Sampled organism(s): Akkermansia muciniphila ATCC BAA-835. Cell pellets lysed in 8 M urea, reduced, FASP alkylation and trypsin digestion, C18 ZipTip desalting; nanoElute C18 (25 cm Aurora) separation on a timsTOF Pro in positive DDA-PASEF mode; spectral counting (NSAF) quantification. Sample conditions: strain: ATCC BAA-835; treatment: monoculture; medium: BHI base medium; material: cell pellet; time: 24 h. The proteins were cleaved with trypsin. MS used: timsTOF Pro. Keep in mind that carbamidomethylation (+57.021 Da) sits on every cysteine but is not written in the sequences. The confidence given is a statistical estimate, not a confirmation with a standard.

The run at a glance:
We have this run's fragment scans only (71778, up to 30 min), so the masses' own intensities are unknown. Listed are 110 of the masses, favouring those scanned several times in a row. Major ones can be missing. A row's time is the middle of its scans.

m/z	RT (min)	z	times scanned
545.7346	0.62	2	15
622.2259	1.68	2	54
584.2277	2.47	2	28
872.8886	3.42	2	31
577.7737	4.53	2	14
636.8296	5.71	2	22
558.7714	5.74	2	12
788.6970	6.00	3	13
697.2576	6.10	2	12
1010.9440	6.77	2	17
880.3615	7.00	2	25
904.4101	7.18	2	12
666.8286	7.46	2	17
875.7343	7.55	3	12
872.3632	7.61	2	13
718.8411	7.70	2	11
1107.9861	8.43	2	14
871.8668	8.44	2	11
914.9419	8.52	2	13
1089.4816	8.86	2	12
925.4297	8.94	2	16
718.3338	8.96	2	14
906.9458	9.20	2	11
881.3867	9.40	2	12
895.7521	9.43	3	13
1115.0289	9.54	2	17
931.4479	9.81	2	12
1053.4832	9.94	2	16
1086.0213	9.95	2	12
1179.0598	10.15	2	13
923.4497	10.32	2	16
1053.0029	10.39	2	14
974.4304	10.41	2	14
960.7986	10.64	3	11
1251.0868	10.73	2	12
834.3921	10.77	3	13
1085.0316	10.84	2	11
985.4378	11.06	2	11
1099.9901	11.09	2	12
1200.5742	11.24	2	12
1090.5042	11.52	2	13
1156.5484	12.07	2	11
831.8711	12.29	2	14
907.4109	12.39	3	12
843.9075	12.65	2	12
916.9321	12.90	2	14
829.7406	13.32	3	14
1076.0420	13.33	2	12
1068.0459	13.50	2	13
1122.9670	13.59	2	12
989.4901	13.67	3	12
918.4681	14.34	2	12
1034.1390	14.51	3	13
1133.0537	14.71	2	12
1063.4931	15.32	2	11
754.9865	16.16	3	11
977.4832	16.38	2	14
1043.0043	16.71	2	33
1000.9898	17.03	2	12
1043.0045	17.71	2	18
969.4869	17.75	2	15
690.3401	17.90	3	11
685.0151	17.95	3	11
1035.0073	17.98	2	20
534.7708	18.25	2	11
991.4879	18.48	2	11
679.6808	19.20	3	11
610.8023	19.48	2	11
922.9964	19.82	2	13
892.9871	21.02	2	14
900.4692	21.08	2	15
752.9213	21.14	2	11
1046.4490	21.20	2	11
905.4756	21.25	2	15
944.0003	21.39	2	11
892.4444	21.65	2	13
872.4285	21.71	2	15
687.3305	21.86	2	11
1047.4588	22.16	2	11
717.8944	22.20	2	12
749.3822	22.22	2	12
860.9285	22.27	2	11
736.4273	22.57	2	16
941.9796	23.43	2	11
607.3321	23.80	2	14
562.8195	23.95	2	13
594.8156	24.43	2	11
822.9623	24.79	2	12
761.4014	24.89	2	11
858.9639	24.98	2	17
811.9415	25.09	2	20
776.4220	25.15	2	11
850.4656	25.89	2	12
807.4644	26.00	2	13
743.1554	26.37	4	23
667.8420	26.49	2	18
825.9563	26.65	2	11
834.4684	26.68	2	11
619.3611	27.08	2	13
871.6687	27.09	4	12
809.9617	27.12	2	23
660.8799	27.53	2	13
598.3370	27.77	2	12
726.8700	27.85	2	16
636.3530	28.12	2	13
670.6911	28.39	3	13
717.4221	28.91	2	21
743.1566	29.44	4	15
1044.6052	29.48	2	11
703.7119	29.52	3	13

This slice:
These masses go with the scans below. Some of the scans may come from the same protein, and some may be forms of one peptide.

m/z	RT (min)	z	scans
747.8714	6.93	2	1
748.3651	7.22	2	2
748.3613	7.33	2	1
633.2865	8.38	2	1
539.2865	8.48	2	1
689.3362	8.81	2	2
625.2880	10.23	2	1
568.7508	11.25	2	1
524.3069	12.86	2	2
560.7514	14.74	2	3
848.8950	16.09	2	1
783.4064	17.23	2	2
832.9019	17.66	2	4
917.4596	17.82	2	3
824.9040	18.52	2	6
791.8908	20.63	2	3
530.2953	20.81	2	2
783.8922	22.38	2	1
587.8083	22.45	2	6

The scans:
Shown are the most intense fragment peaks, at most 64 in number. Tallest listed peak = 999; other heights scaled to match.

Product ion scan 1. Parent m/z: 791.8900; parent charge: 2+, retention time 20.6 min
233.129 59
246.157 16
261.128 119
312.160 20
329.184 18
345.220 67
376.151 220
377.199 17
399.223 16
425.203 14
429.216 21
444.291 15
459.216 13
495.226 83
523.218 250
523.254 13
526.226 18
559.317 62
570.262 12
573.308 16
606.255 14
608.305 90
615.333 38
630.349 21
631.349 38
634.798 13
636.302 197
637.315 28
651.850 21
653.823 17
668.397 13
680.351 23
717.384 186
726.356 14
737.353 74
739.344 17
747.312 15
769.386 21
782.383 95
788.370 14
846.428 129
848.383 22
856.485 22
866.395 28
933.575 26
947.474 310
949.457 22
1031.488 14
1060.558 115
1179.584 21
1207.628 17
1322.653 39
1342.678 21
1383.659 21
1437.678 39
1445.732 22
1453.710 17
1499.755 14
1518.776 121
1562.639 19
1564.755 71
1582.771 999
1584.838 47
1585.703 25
Assignment: M[+15.9949]IDFLTESADVVAR [confident]
What each peak is: y2 (246.157); y3 (345.220); y4 (444.291); y5 (559.317); y6 (630.349); y7 (717.384); y8 (846.428); y9 (947.474); y10 (1060.558); y11 (1207.628); y12 (1322.653); b2 (261.128); b3 (376.151); b4 (523.218); b5 (636.302); b6 (737.353); b7 (866.395); b7-H2O (848.383); a2 (233.129); a4 (495.226); a5 (608.305); parent (1582.771)

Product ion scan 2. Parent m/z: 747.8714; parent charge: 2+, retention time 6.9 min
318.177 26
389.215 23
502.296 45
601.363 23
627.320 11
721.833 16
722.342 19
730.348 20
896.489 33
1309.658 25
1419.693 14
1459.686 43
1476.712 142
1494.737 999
Assignment: GQGGNNAGHTVIANGK [probable]
What each peak is: y3 (318.177); y4 (389.215); y5 (502.296); y6 (601.363); y9 (896.489); y14 (1309.658); y15-H2O (1419.693); parent (1494.737)

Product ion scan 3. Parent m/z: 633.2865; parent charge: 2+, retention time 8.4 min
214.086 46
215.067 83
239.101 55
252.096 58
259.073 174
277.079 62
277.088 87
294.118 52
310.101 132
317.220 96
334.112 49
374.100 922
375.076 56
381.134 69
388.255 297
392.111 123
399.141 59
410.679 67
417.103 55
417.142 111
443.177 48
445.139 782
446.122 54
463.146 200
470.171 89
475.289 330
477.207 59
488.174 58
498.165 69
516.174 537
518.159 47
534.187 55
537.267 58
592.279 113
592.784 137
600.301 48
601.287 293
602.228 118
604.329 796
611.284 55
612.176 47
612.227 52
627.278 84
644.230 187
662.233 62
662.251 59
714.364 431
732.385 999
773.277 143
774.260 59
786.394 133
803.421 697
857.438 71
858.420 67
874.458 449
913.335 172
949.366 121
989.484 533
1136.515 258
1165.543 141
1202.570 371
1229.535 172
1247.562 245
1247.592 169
Assignment: EM[+15.9949]DAAQESALGK [confident]
What each peak is: y3 (317.220); y4 (388.255); y5 (475.289); y6 (604.329); y7 (732.385); y8 (803.421); y9 (874.458); y10 (989.484); y11 (1136.515); b2 (277.088); b3 (392.111); b4 (463.146); b5 (534.187); b6 (662.251); b9 (949.366); y8-NH3 (786.394); y9-NH3 (857.438); b2-H2O (259.073); b3-H2O (374.100); b4-H2O (445.139); b5-H2O (516.174); b6-H2O (644.230); b7-H2O (773.277); b7-NH3 (774.260); parent-CH4SO^2 (601.287)

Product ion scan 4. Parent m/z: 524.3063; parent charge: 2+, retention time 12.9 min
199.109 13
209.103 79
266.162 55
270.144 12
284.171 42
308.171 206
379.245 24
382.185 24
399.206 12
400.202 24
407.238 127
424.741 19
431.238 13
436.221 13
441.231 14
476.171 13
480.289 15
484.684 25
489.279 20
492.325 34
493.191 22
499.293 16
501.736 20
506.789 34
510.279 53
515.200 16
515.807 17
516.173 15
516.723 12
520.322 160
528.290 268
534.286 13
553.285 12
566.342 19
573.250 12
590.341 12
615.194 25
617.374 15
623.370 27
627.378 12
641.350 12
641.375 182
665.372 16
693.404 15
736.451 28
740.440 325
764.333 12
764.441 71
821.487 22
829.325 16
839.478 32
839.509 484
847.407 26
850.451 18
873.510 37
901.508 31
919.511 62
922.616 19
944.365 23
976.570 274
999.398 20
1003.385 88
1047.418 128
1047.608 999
Assignment: AHVVLPFHK [confident]
What each peak is: y2 (284.171); y3 (431.238); y4 (528.290); y5 (641.375); y6 (740.440); y7 (839.509); y8 (976.570); b2 (209.103); b3 (308.171); b4 (407.238); b5 (520.322); b6 (617.374); b7 (764.441); b8 (901.508); y2-H2O (266.162); y4-H2O (510.279); a4 (379.245); a5 (492.325); a7 (736.451); a8 (873.510); parent (1047.608); internal PFH (382.185)

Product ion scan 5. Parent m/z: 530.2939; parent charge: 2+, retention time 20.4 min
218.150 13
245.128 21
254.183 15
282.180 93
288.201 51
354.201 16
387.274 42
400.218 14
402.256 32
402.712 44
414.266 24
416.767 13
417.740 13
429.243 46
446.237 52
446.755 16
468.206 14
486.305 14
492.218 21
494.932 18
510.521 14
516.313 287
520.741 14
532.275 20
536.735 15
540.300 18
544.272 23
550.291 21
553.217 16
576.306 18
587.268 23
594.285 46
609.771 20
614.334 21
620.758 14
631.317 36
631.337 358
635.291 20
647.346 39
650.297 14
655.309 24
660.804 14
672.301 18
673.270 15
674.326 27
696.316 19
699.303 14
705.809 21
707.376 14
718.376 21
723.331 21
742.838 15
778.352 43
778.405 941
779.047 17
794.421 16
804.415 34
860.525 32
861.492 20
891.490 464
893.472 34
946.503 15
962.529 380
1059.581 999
Assignment: PAIFDEVLR [confident]
What each peak is: y2 (288.201); y3 (387.274); y4 (516.313); y5 (631.337); y6 (778.405); y7 (891.490); y8 (962.529); b3 (282.180); b4 (429.243); b5 (544.272); b6-H2O (655.309); a3 (254.183); parent (1059.581)

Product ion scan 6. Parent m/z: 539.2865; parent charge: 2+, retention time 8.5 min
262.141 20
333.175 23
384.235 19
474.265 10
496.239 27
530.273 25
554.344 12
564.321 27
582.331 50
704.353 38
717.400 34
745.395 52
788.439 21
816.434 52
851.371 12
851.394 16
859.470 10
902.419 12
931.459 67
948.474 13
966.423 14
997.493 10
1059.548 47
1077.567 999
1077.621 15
Assignment: RGIGPTYADK [confident]
What each peak is: y2 (262.141); y3 (333.175); y4 (496.239); b4 (384.235); b6 (582.331); b7 (745.395); b8 (816.434); b9 (931.459); b6-H2O (564.321); a7 (717.400); a8 (788.439); parent-H2O^2 (530.273); parent (1077.567)

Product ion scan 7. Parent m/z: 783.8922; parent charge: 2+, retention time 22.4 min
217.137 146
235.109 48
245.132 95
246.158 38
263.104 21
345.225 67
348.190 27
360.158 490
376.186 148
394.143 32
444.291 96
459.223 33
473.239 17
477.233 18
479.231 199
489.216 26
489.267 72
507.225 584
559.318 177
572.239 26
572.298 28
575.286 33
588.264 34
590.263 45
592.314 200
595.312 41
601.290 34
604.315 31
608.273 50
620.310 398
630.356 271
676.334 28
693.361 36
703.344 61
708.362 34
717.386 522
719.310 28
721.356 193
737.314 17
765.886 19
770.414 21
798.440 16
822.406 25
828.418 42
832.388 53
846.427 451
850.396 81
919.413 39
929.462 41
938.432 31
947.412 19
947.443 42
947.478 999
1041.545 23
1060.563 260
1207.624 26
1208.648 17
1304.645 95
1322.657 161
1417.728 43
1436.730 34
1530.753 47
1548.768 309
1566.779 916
Against scan 1, the neutral mass is about 16.00 Da lighter. Recurring here: that scan's y5, y6, y7, y8, y9, y10, y11 and y12. Shifted by that mass: that scan's b2 to 245.132, b3 to 360.158, b4 to 507.225, b5 to 620.310, b6 to 721.356.
Assignment: MIDFLTESADVVAR [confident]
What each peak is: y2 (246.158); y3 (345.225); y4 (444.291); y5 (559.318); y6 (630.356); y7 (717.386); y8 (846.427); y9 (947.478); y10 (1060.563); y11 (1207.624); y11^2 (604.315); y12 (1322.657); b2 (245.132); b3 (360.158); b4 (507.225); b5 (620.310); b6 (721.356); b7 (850.396); y8-H2O (828.418); y9-H2O (929.462); y11-H2O^2 (595.312); y12-H2O (1304.645); y13-H2O (1417.728); b4-H2O (489.216); b6-H2O (703.344); b7-H2O (832.388); b8-H2O (919.413); a2 (217.137); a4 (479.231); a5 (592.314); a6 (693.361); a7 (822.406); parent (1566.779); internal DF-CO (235.109); internal DF (263.104); internal IDF (376.186); internal DFLT (477.233); internal IDFL (489.267)

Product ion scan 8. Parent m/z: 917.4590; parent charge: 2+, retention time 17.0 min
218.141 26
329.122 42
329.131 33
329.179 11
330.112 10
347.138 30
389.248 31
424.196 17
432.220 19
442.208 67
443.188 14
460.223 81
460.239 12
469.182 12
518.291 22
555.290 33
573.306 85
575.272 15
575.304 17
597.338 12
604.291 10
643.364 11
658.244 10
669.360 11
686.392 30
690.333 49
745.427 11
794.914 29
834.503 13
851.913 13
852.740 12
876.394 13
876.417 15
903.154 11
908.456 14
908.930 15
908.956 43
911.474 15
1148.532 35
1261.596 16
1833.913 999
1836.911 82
Assignment: MNTIIIGSQWGDEGKGK [confident]
What each peak is: y4 (389.248); y5 (518.291); y7 (690.333); y8 (876.417); y11 (1148.532); y12 (1261.596); y15^2 (794.914); b3 (347.138); b4 (460.223); b5 (573.306); b6 (686.392); b3-H2O (329.131); b3-NH3 (330.112); b4-H2O (442.208); b4-NH3 (443.188); b5-H2O (555.290); b6-NH3 (669.360); parent-H2O^2 (908.456); parent-NH3^2 (908.956); parent (1833.913); internal NTI (329.179)

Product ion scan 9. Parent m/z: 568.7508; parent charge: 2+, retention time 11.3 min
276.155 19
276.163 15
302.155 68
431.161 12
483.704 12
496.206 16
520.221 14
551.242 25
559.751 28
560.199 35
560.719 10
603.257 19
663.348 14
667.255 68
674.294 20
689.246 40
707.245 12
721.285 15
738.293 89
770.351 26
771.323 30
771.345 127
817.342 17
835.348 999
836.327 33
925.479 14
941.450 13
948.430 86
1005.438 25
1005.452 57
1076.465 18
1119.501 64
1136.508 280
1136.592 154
Assignment: MGLPAM[+15.9949]DEEK [confident]
What each peak is: y2 (276.155); y4 (520.221); y5 (667.255); y6 (738.293); y7 (835.348); y8 (948.430); y9 (1005.452); b3 (302.155); y5-CH4SO (603.257); y6-CH4SO (674.294); y7-CH4SO (771.345); y7-H2O (817.342); y9-CH4SO (941.450); parent-H2O^2 (559.751); internal PAM[+15.9949]D (431.161); internal PAM[+15.9949]DE (560.199); internal PAM[+15.9949]DEE (689.246)

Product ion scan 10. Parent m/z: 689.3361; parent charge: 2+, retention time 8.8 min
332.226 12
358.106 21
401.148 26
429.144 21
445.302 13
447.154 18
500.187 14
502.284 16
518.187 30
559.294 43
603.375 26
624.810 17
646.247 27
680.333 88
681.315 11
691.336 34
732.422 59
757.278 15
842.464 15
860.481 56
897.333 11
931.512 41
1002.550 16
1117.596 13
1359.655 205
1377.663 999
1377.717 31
Assignment: EMDAAQESALGKK [confident]
What each peak is: y3 (332.226); y4 (445.302); y6 (603.375); y7 (732.422); y8 (860.481); y9 (931.512); y10 (1002.550); y11 (1117.596); y11^2 (559.294); y12^2 (624.810); b4 (447.154); b5 (518.187); b6 (646.247); y8-H2O (842.464); b3-H2O (358.106); b4-H2O (429.144); b5-H2O (500.187); b7-H2O (757.278); parent-H2O^2 (680.333); parent (1377.663)

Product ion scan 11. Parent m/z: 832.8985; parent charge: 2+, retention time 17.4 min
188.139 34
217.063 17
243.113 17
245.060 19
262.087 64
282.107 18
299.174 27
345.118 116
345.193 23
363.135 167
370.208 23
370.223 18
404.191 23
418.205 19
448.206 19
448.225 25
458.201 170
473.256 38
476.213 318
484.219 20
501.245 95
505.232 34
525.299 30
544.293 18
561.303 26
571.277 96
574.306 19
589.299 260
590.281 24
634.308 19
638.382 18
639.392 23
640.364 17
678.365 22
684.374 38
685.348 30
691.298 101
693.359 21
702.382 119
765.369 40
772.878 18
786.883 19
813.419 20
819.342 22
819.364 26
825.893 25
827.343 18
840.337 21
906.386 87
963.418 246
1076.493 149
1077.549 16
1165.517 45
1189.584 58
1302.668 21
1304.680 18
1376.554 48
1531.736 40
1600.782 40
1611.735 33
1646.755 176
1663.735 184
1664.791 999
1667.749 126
Assignment: M[+15.9949]NTIIIGSQWGDEGK [confident]
What each peak is: y4 (448.206); y5 (505.232); y6 (691.298); y7 (819.364); y8 (906.386); y9 (963.418); y10 (1076.493); y11 (1189.584); y12 (1302.668); b2 (262.087); b3 (363.135); b4 (476.213); b5 (589.299); b6 (702.382); y13-H2O^2 (693.359); b2-NH3 (245.060); b3-H2O (345.118); b4-H2O (458.201); b5-CH4SO (525.299); b6-CH4SO (638.382); b6-H2O (684.374); b6-NH3 (685.348); a4 (448.225); a5 (561.303); parent (1664.791)

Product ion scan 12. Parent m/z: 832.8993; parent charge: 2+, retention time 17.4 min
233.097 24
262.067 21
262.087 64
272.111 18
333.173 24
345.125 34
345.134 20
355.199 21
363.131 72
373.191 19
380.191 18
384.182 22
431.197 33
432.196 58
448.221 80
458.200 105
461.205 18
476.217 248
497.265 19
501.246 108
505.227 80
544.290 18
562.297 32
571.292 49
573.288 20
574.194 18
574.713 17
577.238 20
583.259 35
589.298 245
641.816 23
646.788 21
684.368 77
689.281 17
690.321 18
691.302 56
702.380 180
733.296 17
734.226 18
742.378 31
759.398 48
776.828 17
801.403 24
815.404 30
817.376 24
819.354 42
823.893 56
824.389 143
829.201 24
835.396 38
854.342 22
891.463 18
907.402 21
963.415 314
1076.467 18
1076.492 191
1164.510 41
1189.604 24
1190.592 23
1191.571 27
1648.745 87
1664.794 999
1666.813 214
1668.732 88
Same precursor as scan 11 and at about the same time. The peaks in common include that scan's b5, b6, y5, y6, y7, y9, y10 and y11.
Assignment: M[+15.9949]NTIIIGSQWGDEGK [confident]
What each peak is: y3 (333.173); y5 (505.227); y6 (691.302); y7 (819.354); y9 (963.415); y10 (1076.492); y11 (1189.604); b2 (262.087); b3 (363.131); b4 (476.217); b5 (589.298); b6 (702.380); b7 (759.398); b3-H2O (345.125); b4-H2O (458.200); b5-H2O (571.292); b6-H2O (684.368); b7-NH3 (742.378); a4 (448.221); parent-H2O^2 (823.893); parent-NH3^2 (824.389); parent (1664.794)

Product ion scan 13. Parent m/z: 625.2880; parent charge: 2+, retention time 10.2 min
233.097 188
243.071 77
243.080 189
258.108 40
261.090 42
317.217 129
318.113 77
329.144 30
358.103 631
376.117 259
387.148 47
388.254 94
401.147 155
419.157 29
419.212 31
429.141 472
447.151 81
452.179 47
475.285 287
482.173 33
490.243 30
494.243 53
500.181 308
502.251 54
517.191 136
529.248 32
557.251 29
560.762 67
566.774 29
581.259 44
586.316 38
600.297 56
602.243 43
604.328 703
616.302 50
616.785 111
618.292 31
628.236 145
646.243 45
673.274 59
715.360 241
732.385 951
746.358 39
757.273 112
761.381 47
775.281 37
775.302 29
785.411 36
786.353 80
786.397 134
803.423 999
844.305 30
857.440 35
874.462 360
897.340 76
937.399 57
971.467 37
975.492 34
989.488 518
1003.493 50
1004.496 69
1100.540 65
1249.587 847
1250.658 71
Against scan 3, the neutral mass is about 16.00 Da lighter. Shared peaks include that scan's y3, y4, y5, y6, y7, y8, y9 and y10. Moved by the same mass: that scan's b2 to 261.090, b3 to 376.117, b4 to 447.151, b6 to 646.243.
Assignment: EMDAAQESALGK [confident]
What each peak is: y3 (317.217); y4 (388.254); y5 (475.285); y6 (604.328); y7 (732.385); y8 (803.423); y9 (874.462); y10 (989.488); y11^2 (560.762); b2 (261.090); b3 (376.117); b4 (447.151); b6 (646.243); y6-H2O (586.316); y7-NH3 (715.360); y8-H2O (785.411); y8-NH3 (786.397); y9-NH3 (857.440); y10-H2O (971.467); b2-H2O (243.080); b3-H2O (358.103); b4-H2O (429.141); b5-H2O (500.181); b6-H2O (628.236); b7-H2O (757.273); b8-H2O (844.305); a2 (233.097); a4 (419.157); internal QE (258.108); internal MDA (318.113); internal AQE (329.144)

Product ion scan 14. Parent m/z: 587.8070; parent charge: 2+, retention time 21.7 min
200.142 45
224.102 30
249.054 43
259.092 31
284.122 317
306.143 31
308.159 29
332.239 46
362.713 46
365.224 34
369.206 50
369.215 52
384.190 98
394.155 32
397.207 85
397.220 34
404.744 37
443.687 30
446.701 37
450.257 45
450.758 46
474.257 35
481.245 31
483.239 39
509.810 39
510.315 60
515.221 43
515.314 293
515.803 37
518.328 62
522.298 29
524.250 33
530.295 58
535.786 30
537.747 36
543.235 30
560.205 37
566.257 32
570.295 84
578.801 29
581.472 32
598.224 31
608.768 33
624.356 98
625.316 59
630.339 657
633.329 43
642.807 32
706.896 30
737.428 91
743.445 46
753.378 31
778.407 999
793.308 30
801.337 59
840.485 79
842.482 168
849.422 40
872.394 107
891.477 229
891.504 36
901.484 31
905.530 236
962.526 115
Against scan 5, the neutral mass is about 115.03 Da heavier. The peaks in common include that scan's y6, y7 and y8. Moved by the same mass: that scan's b3 to 397.207 (b4 here).
Assignment: DPAIFDEVLR [probable]
What each peak is: y6 (778.407); y7 (891.504); y8 (962.526); y9^2 (530.295); b3 (284.122); b4 (397.207); a4 (369.215); parent-H2O^2 (578.801)

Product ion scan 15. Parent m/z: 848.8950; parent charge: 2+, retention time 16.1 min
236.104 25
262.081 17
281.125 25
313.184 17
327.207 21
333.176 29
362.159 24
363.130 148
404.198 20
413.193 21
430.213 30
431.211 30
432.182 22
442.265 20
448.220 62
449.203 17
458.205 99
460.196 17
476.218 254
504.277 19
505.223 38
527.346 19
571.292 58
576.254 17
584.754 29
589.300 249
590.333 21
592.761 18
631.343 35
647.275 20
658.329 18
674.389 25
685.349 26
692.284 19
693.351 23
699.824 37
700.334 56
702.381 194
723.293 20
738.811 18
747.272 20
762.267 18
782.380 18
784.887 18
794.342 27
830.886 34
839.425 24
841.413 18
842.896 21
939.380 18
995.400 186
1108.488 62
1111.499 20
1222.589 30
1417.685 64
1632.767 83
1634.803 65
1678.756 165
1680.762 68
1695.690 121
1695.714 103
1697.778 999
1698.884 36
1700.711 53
Relative to scan 12, this peptide measures about 31.99 Da heavier. Recurring here: that scan's b2, b3, b4, b5, b6, y3 and y5. Shifted by that mass: scan 12's y6 to 723.293, y9 to 995.400, y10 to 1108.488.
Assignment: M[+15.9949]NTIIIGSQW[+31.9898]GDEGK [probable]
What each peak is: y3 (333.176); y5 (505.223); y6 (723.293); y9 (995.400); y10 (1108.488); b2 (262.081); b3 (363.130); b4 (476.218); b5 (589.300); b6 (702.381); y13-H2O (1417.685); b4-H2O (458.205); b5-H2O (571.292); b6-NH3 (685.349); a4 (448.220); a6 (674.389); internal NTII (442.265)

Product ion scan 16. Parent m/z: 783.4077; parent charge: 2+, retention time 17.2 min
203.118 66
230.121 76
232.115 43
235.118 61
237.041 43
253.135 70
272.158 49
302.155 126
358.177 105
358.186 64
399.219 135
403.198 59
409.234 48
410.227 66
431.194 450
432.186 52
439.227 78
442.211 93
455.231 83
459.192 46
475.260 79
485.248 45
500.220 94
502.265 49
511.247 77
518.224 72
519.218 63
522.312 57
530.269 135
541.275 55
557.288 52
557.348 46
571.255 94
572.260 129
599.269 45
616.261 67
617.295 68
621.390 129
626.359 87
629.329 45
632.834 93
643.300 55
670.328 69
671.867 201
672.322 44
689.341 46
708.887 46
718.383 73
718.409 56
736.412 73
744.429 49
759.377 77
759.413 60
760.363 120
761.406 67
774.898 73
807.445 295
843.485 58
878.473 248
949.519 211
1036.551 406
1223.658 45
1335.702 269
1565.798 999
Assignment: MVAEVSAAADVLRPH [confident]
What each peak is: y3 (409.234); y4 (522.312); y5 (621.390); y6 (736.412); y7 (807.445); y8 (878.473); y9 (949.519); y9^2 (475.260); y10 (1036.551); y12^2 (632.834); y13 (1335.702); b3 (302.155); b4 (431.194); b5 (530.269); b6 (617.295); b8 (759.377); y2-H2O (235.118); y6-H2O (718.409); y14-H2O^2 (708.887); b7-H2O (670.328); a2 (203.118); a4 (403.198); a5 (502.265); parent-NH3^2 (774.898); parent (1565.798)

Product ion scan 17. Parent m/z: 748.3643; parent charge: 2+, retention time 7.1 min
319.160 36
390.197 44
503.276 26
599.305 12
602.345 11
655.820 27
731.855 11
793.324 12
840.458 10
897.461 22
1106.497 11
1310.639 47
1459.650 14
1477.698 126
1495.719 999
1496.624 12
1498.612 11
Relative to scan 2, this peptide measures about 0.99 Da heavier. Shifted by that mass: scan 2's y3 to 319.160, y4 to 390.197, y5 to 503.276, y6 to 602.345, y9 to 897.461.
Assignment: GQGGNNAGHTVIAN[+0.9840]GK [probable]
What each peak is: y3 (319.160); y4 (390.197); y5 (503.276); y6 (602.345); y8 (840.458); y9 (897.461); y14 (1310.639); y14^2 (655.820); b9 (793.324); parent (1495.719)

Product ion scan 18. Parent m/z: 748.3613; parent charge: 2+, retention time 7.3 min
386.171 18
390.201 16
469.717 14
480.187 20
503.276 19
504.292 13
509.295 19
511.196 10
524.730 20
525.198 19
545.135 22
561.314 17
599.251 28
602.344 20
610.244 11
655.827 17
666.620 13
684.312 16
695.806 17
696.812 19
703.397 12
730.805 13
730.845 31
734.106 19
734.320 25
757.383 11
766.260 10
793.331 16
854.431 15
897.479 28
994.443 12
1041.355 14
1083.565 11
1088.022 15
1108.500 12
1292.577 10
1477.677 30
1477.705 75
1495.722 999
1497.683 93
The same precursor as scan 17 and at about the same time. Shared peaks include scan 17's b9, y4, y5, y6, y9 and y14^2.
Assignment: GQGGNNAGHTVIAN[+0.9840]GK [likely]
What each peak is: y4 (390.201); y5 (503.276); y6 (602.344); y7 (703.397); y9 (897.479); y14^2 (655.827); b7 (599.251); b9 (793.331); b14 (1292.577); b6-NH3 (511.196); parent (1495.722)

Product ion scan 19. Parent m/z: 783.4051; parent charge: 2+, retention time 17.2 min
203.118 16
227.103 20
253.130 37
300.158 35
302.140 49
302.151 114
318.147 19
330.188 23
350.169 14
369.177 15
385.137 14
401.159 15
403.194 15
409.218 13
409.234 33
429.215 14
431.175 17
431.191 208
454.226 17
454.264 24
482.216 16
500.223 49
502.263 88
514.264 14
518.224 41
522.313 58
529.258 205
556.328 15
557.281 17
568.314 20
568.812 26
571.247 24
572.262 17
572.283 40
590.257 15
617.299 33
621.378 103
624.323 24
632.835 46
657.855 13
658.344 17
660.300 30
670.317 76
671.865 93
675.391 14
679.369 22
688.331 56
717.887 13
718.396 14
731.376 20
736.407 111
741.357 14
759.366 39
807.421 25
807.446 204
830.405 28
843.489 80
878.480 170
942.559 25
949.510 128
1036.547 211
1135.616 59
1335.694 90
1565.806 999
The same precursor as scan 16 and at about the same time. Recurring here: scan 16's y5, y6, y7, y8, y9, y10, y12^2 and y13.
Assignment: MVAEVSAAADVLRPH [confident]
What each peak is: y2 (253.130); y3 (409.234); y4 (522.313); y5 (621.378); y6 (736.407); y7 (807.446); y8 (878.480); y9 (949.510); y10 (1036.547); y11 (1135.616); y11^2 (568.314); y12^2 (632.835); y13 (1335.694); y14^2 (717.887); b3 (302.151); b4 (431.191); b6 (617.299); b7 (688.331); b8 (759.366); b9 (830.405); y6-H2O (718.396); y12-NH3^2 (624.323); b7-H2O (670.317); b8-H2O (741.357); a2 (203.118); a8 (731.376); parent (1565.806); y11^2 13C (568.812)

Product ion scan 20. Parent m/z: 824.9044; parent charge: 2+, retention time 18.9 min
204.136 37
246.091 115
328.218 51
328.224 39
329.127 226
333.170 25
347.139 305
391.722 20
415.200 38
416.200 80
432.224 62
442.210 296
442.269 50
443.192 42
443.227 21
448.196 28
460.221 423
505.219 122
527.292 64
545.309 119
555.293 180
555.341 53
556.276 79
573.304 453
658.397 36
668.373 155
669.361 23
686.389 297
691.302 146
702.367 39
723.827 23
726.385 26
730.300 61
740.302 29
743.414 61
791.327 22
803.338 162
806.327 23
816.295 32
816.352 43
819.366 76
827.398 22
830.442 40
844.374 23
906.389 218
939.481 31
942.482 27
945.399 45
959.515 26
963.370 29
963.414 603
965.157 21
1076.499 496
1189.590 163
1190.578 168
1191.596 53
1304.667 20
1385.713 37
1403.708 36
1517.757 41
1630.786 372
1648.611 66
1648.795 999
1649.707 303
Against scan 11, the neutral mass is about 15.99 Da lighter. Recurring here: that scan's y4, y5, y6, y7, y8, y9, y10 and y11. Moved by the same mass: that scan's b2 to 246.091, b3 to 347.139, b4 to 460.221, b5 to 573.304, b6 to 686.389.
Assignment: MNTIIIGSQWGDEGK [confident]
What each peak is: y2 (204.136); y4 (448.196); y5 (505.219); y6 (691.302); y7 (819.366); y8 (906.389); y9 (963.414); y10 (1076.499); y11 (1189.590); y13 (1403.708); y13^2 (702.367); y14 (1517.757); b2 (246.091); b3 (347.139); b4 (460.221); b5 (573.304); b6 (686.389); b7 (743.414); b8 (830.442); y9-H2O (945.399); y13-H2O (1385.713); b3-H2O (329.127); b4-H2O (442.210); b4-NH3 (443.192); b5-H2O (555.293); b5-NH3 (556.276); b6-H2O (668.373); b6-NH3 (669.361); b7-NH3 (726.385); a4 (432.224); a5 (545.309); a6 (658.397); parent (1648.795); internal TII (328.224); internal NTII (442.269)

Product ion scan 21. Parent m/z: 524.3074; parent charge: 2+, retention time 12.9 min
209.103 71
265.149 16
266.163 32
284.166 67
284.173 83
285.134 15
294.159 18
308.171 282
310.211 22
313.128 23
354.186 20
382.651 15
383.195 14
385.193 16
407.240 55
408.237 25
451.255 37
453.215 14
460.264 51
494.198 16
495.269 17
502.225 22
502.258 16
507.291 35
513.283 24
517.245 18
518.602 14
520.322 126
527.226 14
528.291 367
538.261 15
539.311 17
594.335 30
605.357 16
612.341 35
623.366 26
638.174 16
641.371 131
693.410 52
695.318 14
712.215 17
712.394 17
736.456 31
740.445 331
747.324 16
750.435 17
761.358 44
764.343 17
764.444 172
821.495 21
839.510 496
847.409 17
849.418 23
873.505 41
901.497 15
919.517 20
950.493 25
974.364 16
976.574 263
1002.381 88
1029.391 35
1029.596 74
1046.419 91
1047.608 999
The same precursor as scan 4 and at about the same time. Recurring here: scan 4's b7, b8, y2, y4, y5, y6, y7 and y8.
Assignment: AHVVLPFHK [confident]
What each peak is: y2 (284.173); y4 (528.291); y5 (641.371); y6 (740.445); y7 (839.510); y8 (976.574); b2 (209.103); b3 (308.171); b4 (407.240); b5 (520.322); b7 (764.444); b8 (901.497); b8^2 (451.255); y2-H2O (266.163); a8 (873.505); parent (1047.608); internal FH (285.134); internal VLP (310.211); internal LPFH (495.269)

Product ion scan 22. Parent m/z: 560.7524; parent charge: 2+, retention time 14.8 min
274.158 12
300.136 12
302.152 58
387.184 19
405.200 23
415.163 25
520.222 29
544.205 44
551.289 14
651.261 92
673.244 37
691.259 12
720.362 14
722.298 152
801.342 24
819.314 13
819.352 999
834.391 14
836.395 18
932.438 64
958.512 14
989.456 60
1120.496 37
Relative to scan 9, this peptide measures about 16.00 Da lighter. Shared peaks include that scan's b3 and y4. Shifted by that mass: that scan's y5 to 651.261, y6 to 722.298, y7 to 819.352, y8 to 932.438, y9 to 989.456.
Assignment: MGLPAMDEEK [confident]
What each peak is: y3 (405.200); y4 (520.222); y5 (651.261); y6 (722.298); y7 (819.352); y8 (932.438); y9 (989.456); b3 (302.152); y3-H2O (387.184); y7-H2O (801.342); a3 (274.158); parent (1120.496); internal PAM (300.136); internal PAMD (415.163); internal PAMDE (544.205); internal PAMDEE (673.244)

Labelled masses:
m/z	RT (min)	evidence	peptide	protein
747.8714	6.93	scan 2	GQGGNNAGHTVIANGK	purA
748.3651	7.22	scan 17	GQGGNNAGHTVIAN[+0.9840]GK	purA
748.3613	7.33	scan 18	GQGGNNAGHTVIAN[+0.9840]GK (uncertain)	purA, if the peptide is right
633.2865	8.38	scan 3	EM[+15.9949]DAAQESALGK	purA
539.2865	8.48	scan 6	RGIGPTYADK	purA
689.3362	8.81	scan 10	EMDAAQESALGKK	purA
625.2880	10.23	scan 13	EMDAAQESALGK	purA
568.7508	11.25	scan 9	MGLPAM[+15.9949]DEEK	purA
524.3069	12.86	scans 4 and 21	AHVVLPFHK	purA
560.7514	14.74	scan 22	MGLPAMDEEK	purA
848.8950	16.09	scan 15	M[+15.9949]NTIIIGSQW[+31.9898]GDEGK	purA
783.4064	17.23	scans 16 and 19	MVAEVSAAADVLRPH	purA
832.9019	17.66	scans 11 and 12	M[+15.9949]NTIIIGSQWGDEGK	purA
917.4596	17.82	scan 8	MNTIIIGSQWGDEGKGK	purA
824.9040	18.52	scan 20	MNTIIIGSQWGDEGK	purA
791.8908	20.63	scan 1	M[+15.9949]IDFLTESADVVAR	purA
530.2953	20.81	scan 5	PAIFDEVLR	purA
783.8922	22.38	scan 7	MIDFLTESADVVAR	purA
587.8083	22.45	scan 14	DPAIFDEVLR	purA

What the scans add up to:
- Scans 1, 2, 3, 4, 5, 6, 7, 8, 9, 10, 11, 12, 13, 14, 15, 16, 17, 19, 20, 21 and 22: 12 peptides of Adenylosuccinate synthetase (purA, B2UPQ6). These scans cover residues 1-47, 103-124, 131-140, 153-162 and 175-199 of its 423 residues. Scan 18 may belong here too.